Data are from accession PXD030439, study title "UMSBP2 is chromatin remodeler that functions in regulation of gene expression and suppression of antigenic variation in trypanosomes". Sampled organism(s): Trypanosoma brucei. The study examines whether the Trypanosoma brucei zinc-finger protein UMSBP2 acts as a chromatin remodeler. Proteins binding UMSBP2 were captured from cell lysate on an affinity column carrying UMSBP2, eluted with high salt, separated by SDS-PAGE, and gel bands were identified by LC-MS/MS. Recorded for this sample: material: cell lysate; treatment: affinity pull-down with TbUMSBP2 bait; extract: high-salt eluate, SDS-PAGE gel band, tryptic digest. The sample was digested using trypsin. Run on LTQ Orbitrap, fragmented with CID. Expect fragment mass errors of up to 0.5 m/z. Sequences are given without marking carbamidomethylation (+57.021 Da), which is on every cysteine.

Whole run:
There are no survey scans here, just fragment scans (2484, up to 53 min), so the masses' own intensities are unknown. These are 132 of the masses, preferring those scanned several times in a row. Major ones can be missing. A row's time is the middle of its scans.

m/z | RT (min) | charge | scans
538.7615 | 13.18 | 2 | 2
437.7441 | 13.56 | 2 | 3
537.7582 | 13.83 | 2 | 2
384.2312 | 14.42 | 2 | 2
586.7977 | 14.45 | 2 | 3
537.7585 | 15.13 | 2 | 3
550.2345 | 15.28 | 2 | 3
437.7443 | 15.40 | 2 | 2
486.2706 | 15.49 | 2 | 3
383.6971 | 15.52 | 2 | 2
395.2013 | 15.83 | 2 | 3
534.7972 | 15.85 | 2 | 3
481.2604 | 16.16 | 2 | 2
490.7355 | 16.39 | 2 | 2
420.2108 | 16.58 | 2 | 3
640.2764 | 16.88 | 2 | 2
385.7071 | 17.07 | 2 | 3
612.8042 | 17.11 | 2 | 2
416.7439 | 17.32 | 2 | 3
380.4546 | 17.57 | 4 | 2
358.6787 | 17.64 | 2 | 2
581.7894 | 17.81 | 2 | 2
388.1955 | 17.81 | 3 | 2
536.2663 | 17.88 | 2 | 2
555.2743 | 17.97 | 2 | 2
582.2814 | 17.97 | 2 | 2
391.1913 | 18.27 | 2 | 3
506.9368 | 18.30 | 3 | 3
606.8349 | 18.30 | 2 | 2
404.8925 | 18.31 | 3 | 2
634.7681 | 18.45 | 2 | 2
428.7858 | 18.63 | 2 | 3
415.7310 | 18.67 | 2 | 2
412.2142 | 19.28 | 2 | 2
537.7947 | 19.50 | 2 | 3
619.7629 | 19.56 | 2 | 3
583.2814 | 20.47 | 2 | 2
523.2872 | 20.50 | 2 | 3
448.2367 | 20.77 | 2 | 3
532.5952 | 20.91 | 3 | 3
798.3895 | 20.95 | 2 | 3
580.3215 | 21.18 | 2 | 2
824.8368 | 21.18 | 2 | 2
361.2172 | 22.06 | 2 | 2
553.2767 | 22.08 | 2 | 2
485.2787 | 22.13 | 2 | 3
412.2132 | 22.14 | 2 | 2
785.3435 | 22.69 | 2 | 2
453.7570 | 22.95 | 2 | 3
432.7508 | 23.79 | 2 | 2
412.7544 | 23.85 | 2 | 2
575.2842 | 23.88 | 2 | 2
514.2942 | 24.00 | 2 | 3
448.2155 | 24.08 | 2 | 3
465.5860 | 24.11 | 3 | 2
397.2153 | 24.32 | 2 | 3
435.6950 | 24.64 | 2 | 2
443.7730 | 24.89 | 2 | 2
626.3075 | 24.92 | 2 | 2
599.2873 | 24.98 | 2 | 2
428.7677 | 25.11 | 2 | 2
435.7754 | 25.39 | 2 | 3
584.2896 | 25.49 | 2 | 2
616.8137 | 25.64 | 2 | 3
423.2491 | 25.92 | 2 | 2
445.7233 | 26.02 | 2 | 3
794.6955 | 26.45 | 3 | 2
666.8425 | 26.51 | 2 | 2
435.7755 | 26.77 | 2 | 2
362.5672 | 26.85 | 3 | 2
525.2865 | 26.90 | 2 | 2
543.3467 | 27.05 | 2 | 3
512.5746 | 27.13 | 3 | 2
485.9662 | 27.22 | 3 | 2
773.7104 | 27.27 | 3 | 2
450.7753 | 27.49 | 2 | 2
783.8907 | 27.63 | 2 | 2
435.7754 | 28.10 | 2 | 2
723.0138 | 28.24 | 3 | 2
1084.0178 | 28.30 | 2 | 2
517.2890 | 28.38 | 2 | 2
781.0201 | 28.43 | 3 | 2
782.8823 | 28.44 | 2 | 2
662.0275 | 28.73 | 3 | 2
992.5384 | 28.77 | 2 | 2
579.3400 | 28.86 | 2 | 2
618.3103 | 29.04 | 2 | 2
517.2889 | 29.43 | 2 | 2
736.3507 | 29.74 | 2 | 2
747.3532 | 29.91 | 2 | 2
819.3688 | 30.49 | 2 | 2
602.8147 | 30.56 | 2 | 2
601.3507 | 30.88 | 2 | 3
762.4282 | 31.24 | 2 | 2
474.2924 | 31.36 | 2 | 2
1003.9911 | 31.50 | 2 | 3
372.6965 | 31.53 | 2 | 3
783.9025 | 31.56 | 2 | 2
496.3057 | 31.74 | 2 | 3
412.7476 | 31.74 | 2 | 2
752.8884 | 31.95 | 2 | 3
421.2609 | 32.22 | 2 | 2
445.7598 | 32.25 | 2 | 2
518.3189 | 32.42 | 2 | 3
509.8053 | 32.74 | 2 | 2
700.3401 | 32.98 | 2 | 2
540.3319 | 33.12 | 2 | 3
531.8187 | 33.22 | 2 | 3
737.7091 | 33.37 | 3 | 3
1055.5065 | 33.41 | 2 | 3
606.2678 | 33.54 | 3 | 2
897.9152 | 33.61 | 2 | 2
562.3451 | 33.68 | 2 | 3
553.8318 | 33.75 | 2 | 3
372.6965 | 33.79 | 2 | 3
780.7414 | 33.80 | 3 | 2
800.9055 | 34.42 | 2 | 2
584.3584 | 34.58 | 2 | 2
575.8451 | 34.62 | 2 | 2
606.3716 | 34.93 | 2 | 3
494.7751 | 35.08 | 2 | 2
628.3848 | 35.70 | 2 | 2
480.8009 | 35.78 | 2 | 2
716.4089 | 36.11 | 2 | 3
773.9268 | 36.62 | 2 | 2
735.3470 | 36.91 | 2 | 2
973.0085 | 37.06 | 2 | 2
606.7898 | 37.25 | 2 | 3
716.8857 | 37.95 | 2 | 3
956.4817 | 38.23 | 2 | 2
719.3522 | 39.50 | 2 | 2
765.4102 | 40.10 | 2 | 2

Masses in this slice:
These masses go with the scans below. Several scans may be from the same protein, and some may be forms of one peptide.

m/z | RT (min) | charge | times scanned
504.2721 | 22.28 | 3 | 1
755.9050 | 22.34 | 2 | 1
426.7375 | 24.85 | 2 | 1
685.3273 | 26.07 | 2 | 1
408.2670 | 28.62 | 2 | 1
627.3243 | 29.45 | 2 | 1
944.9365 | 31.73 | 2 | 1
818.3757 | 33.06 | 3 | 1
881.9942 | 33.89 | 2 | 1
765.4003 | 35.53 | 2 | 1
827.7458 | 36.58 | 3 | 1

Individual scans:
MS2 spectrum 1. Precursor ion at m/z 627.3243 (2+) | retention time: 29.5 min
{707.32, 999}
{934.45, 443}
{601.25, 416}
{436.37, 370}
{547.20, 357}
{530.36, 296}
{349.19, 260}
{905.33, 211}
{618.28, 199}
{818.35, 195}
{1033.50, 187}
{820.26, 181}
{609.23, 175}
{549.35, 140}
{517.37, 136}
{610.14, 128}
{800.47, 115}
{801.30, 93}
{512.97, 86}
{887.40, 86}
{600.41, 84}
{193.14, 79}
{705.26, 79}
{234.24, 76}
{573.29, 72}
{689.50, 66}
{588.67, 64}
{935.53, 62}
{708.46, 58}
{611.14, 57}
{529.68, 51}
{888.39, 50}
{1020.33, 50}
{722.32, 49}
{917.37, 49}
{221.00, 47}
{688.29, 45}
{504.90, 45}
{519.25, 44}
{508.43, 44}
Marked peaks:
a(2): 193.14
b(2): 221.00
y(2): 234.24
y(3): 349.19
y(4): 436.37
y(10)-H2O++: 508.43
y(10)++: 517.37
a(5): 519.25
b(5)-NH3: 530.36
b(5): 547.20
y(5): 549.35
b(6)-H2O: 600.41
b(6)-NH3: 601.25
b(7)-NH3: 688.29
y(7)-H2O: 689.50
b(7): 705.26
y(7): 707.32
y(7) 13C: 708.46
b(8)-H2O: 800.47
b(8): 818.35
y(8): 820.26
b(9)-H2O: 887.40
b(9): 905.33
y(9)-NH3: 917.37
y(9): 934.45
y(9) 13C: 935.53
b(10): 1020.33
y(10): 1033.50
Proposed sequence: GYVNLASLSDSK
How sure: very strong, 99%
Alternative assignments: n/a
From: Heat shock protein, putative (Tb10.389.0880, Q388X2)

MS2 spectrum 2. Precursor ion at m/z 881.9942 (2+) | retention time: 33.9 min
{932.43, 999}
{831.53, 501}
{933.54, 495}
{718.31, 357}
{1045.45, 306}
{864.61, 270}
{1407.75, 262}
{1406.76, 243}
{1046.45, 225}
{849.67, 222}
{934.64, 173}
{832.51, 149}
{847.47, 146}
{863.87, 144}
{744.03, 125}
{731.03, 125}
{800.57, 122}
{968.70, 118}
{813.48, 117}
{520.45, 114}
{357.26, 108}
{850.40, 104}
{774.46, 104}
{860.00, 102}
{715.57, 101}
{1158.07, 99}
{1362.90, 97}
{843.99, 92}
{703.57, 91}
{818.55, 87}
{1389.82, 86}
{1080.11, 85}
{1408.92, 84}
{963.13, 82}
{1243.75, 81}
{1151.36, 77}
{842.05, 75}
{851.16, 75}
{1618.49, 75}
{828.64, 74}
Marked peaks:
y(3) or a(3): 357.26
y(4): 520.45
y(6): 718.31
y(7)-H2O: 813.48
y(7): 831.53
y(7) 13C: 832.51
b(8): 932.43
b(8) 13C: 933.54
b(9): 1045.45
b(9) 13C: 1046.45
b(11): 1243.75
b(12)-NH3: 1389.82
b(12): 1406.76
b(12) 13C: 1407.75
Proposed sequence: VREFVVSDIPTYPIK
How sure: strong, 90%
Alternative assignments: n/a
From: Heat shock protein, putative (Tb10.389.0880, Q388X2)

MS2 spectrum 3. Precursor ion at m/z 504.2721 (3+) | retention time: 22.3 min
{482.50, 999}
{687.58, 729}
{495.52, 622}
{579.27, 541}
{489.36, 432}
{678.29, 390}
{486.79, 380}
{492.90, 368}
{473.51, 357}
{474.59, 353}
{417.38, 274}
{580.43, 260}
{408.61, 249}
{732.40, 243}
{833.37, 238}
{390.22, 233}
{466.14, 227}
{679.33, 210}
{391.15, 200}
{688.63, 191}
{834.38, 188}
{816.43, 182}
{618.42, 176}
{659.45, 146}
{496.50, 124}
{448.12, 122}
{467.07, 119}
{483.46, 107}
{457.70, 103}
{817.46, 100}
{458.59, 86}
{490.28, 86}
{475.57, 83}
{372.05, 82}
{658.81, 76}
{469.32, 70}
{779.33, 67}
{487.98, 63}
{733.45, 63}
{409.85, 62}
Marked peaks:
y(3): 390.22
y(7)++: 417.38
b(5): 466.14
y(4): 489.36
y(4) 13C: 490.28
b(6): 579.27
b(6) 13C: 580.43
y(5): 618.42
y(12)++: 658.81
b(7): 678.29
b(7) 13C: 679.33
y(13)++: 687.58
y(6): 732.40
y(6) 13C: 733.45
b(8): 779.33
y(7)-NH3: 816.43
y(7)-NH3 13C: 817.46
y(7): 833.37
Proposed sequence: HGGVDIVTNEVSKR
How sure: very strong, 99%
Alternative assignments: n/a
From: Heat shock protein, putative (Tb10.389.0880, Q388X2)

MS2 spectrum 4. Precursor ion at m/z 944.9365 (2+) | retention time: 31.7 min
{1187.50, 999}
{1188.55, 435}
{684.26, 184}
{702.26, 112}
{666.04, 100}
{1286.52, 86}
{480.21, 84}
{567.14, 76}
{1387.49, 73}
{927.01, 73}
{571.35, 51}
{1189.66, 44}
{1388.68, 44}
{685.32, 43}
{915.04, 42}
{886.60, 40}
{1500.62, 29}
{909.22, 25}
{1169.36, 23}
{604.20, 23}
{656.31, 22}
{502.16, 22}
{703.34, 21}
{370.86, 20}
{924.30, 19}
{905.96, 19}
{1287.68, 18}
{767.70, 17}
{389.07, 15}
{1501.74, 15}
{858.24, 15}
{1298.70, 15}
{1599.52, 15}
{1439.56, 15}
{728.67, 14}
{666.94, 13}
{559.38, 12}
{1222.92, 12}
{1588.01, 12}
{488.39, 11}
Marked peaks:
b(3): 389.07
b(4): 502.16
y(5): 604.20
b(6)-H2O: 684.26
b(6)-H2O 13C: 685.32
b(6): 702.26
b(6) 13C: 703.34
y(9)-H2O: 1169.36
y(9): 1187.50
y(9) 13C: 1188.55
y(10): 1286.52
y(10) 13C: 1287.68
y(11): 1387.49
y(11) 13C: 1388.68
b(12)-H2O: 1439.56
y(12): 1500.62
y(12) 13C: 1501.74
Proposed sequence: ECVLTVPCYYTAEQR
How sure: very strong, 99%
Alternative assignments: n/a
From: Heat shock protein, putative (Tb10.389.0880, Q388X2)

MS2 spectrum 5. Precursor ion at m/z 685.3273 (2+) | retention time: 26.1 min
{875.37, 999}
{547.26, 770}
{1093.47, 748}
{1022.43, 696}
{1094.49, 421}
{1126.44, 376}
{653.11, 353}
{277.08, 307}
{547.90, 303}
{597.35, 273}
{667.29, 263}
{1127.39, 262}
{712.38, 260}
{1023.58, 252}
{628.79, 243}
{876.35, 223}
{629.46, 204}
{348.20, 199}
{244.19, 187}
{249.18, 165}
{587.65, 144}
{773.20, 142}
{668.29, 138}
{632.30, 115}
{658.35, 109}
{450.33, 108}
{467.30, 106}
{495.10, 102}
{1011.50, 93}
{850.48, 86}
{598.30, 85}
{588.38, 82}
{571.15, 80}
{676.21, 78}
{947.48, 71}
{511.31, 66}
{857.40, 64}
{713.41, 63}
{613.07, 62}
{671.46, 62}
Marked peaks:
y(2): 244.19
a(2): 249.18
b(2): 277.08
b(3): 348.20
a(4): 467.30
b(4): 495.10
y(9)++: 547.26
y(5): 597.35
y(5) 13C: 598.30
y(10)++: 628.79
b(5): 658.35
precursor-H2O++: 676.21
y(6): 712.38
y(6) 13C: 713.41
b(6): 773.20
y(7)-H2O: 857.40
y(7): 875.37
y(7) 13C: 876.35
y(8): 1022.43
y(8) 13C: 1023.58
y(9): 1093.47
y(9) 13C: 1094.49
b(9): 1126.44
b(9) 13C: 1127.39
Proposed sequence: LYAFYDSEHPK
How sure: very strong, 99%
Alternative assignments: n/a
From: Heat shock protein, putative (Tb10.389.0880, Q388X2)

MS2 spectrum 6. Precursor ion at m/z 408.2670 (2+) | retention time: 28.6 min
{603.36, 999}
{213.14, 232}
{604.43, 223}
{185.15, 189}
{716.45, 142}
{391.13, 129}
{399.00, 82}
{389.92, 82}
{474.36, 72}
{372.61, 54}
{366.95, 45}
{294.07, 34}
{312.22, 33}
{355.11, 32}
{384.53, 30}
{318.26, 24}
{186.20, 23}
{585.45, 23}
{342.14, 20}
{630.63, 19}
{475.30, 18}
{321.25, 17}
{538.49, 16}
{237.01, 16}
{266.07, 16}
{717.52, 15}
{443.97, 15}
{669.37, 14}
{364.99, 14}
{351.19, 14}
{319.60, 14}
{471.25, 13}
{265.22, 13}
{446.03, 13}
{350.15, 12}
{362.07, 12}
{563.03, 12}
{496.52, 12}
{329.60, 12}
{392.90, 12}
Marked peaks:
a(2): 185.15
b(2): 213.14
b(3): 342.14
precursor-H2O++: 399.00
y(4): 474.36
y(4) 13C: 475.30
y(5)-H2O: 585.45
y(5): 603.36
y(5) 13C: 604.43
y(6): 716.45
y(6) 13C: 717.52
Proposed sequence: VLEITIK
How sure: strong, 95%
Alternative assignments: n/a
From: Heat shock protein, putative (Tb10.389.0880, Q388X2)

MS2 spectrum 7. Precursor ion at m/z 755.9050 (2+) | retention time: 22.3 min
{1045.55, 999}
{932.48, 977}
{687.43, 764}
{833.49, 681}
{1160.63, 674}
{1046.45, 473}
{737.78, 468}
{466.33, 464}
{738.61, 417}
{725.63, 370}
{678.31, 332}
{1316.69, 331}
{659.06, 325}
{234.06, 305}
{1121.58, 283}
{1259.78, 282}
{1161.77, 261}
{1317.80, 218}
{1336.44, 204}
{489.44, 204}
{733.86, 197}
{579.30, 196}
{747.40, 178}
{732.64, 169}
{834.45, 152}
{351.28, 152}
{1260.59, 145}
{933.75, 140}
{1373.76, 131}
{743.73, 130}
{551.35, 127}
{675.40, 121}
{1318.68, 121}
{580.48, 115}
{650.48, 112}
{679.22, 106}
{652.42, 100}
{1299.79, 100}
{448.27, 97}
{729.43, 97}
Same neutral mass as scan 3, in a different charge state and at about the same time. Shared peaks include scan 3's b(5), b(6), b(7), y(4), y(6), y(7), y(12)++ and y(13)++.
Marked peaks:
b(3)-H2O: 234.06
b(4): 351.28
b(5)-H2O: 448.27
b(5): 466.33
y(4): 489.44
a(6): 551.35
b(6): 579.30
y(12)++: 659.06
b(7): 678.31
b(7) 13C: 679.22
y(13)++: 687.43
y(6): 732.64
y(7): 833.49
y(7) 13C: 834.45
y(8): 932.48
y(9): 1045.55
y(9) 13C: 1046.45
b(11): 1121.58
y(10): 1160.63
y(10) 13C: 1161.77
y(11): 1259.78
y(11) 13C: 1260.59
y(12)-NH3: 1299.79
y(12): 1316.69
y(12) 13C: 1317.80
y(13): 1373.76
Proposed sequence: HGGVDIVTNEVSKR
How sure: very strong, 99%
Alternative assignments: n/a
From: Heat shock protein, putative (Tb10.389.0880, Q388X2)

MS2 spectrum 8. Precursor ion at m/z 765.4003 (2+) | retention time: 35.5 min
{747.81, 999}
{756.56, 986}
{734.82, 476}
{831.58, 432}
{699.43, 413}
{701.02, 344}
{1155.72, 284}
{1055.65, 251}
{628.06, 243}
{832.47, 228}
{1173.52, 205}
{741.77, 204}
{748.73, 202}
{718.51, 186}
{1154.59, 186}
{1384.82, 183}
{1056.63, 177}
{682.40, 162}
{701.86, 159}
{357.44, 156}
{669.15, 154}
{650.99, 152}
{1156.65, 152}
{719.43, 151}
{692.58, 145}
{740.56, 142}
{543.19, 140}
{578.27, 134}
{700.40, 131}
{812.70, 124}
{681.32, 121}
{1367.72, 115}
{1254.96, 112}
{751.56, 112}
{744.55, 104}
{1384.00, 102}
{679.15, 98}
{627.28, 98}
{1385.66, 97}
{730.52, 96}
Compared with scan 2, this peptide measures about 233.19 Da lighter. The peaks in common include scan 2's y(6) and y(7). Moved by the same mass: scan 2's b(8) to 699.43 (b(6) here), b(9) to 812.70 (b(7) here), b(12) to 1173.52 (b(10) here).
Marked peaks:
y(3): 357.44
b(6)-H2O: 681.32
b(6): 699.43
b(6) 13C: 700.40
y(12)++: 701.02
y(6): 718.51
precursor-H2O++: 756.56
b(7): 812.70
y(7): 831.58
y(7) 13C: 832.47
y(9): 1055.65
y(9) 13C: 1056.63
y(10): 1154.59
b(10)-H2O: 1155.72
b(10)-H2O 13C: 1156.65
b(10): 1173.52
Proposed sequence: EFVVSDIPTYPIK with a sodium ion in place of a proton (+21.982 Da) (unlocalised)
How sure: strong, 90%
Alternative assignments: n/a
From: Heat shock protein, putative (Tb10.389.0880, Q388X2)

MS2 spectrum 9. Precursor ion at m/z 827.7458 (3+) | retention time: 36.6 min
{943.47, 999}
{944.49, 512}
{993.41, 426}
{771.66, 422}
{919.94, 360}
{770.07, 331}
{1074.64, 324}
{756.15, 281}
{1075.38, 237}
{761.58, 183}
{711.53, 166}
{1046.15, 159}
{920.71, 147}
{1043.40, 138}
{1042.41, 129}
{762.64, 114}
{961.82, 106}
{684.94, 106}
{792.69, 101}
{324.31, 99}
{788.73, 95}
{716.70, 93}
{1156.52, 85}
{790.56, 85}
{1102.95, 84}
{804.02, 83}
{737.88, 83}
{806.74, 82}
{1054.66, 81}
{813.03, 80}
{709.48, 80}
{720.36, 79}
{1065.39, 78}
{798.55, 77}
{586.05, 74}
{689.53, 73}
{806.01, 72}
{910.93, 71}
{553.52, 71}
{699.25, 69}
Marked peaks:
y(6): 699.25
b(13)-H2O++: 711.53
y(19)+++: 716.70
b(13)++: 720.36
b(14)++: 770.07
y(17)++: 919.94
y(8): 943.47
y(8) 13C: 944.49
y(18)++: 993.41
y(9): 1042.41
b(19)++: 1054.66
y(19)-H2O++: 1065.39
y(19)++: 1074.64
y(20)++: 1156.52
Proposed sequence: LGYYM[Oxidation]ENASAVSHVPFLPDINK
How sure: strong, 90%
Alternative assignments: n/a
From: Heat shock protein, putative (Tb10.389.0880, Q388X2)

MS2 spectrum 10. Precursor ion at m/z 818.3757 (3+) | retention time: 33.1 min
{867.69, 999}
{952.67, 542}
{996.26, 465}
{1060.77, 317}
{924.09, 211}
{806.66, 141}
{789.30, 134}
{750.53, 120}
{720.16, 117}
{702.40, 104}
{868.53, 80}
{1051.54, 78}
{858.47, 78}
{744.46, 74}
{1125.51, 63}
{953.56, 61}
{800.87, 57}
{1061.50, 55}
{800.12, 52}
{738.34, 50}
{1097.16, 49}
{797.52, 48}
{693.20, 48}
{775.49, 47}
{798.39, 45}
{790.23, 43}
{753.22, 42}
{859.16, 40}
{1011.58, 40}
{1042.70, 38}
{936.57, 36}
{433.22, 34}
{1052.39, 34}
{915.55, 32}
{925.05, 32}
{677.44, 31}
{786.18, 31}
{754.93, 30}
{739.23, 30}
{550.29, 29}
Marked peaks:
y(5): 433.22
b(5): 550.29
y(7): 693.20
b(7)-H2O: 702.40
b(7): 720.16
y(21)+++: 750.53
y(14)++: 775.49
b(8)-H2O: 789.30
b(8)-H2O 13C: 790.23
y(16)++: 867.69
y(17)++: 924.09
y(18)++: 952.67
y(19)++: 996.26
y(20)++: 1060.77
Proposed sequence: GFEESGLSPDQFHSIEM[Oxidation]IGGGSR
How sure: strong, 90%
Alternative assignments: n/a
From: Heat shock protein, putative (Tb10.389.0880, Q388X2)

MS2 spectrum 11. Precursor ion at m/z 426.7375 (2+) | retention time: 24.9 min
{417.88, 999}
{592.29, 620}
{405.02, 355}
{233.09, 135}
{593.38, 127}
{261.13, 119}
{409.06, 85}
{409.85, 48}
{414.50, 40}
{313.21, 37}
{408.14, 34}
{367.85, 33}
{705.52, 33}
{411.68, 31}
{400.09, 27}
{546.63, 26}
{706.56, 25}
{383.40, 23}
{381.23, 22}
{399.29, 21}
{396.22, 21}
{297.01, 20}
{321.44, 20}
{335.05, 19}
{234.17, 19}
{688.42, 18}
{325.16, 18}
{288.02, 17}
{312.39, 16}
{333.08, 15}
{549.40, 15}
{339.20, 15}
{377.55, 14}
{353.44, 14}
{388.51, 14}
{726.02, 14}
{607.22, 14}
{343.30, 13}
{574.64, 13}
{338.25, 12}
Marked peaks:
a(2): 233.09
b(2): 261.13
y(5)++: 297.01
y(3)-H2O: 313.21
precursor-H2O++: 417.88
y(5): 592.29
y(6): 705.52
Proposed sequence: FLTCAIK
How sure: strong, 85%
Alternative assignments: something else, very weak, 15%
From: Heat shock protein, putative (Tb10.389.0880, Q388X2)

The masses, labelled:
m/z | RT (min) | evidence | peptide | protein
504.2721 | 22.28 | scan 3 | HGGVDIVTNEVSKR | Heat shock protein, putative (Q388X2)
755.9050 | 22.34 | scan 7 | HGGVDIVTNEVSKR | Heat shock protein, putative (Q388X2)
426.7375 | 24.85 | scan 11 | FLTCAIK | Heat shock protein, putative (Q388X2)
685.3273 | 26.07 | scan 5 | LYAFYDSEHPK | Heat shock protein, putative (Q388X2)
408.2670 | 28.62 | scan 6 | VLEITIK | Heat shock protein, putative (Q388X2)
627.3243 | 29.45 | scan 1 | GYVNLASLSDSK | Heat shock protein, putative (Q388X2)
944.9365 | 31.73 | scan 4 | ECVLTVPCYYTAEQR | Heat shock protein, putative (Q388X2)
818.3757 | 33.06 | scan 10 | GFEESGLSPDQFHSIEM[Oxidation]IGGGSR | Heat shock protein, putative (Q388X2)
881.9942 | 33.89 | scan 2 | VREFVVSDIPTYPIK | Heat shock protein, putative (Q388X2)
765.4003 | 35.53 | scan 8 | EFVVSDIPTYPIK, carrying a sodium ion in place of a proton (+21.982 Da) at an undetermined site | Heat shock protein, putative (Q388X2)
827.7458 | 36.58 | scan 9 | LGYYM[Oxidation]ENASAVSHVPFLPDINK | Heat shock protein, putative (Q388X2)

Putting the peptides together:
- Scans 1, 2, 3, 4, 5, 6, 7, 8, 9, 10 and 11: 10 peptides of Heat shock protein, putative (Tb10.389.0880, Q388X2). These scans cover residues 20-33, 86-92, 127-138, 145-159, 330-352, 395-431, 445-451 and 458-468 of its 811 residues.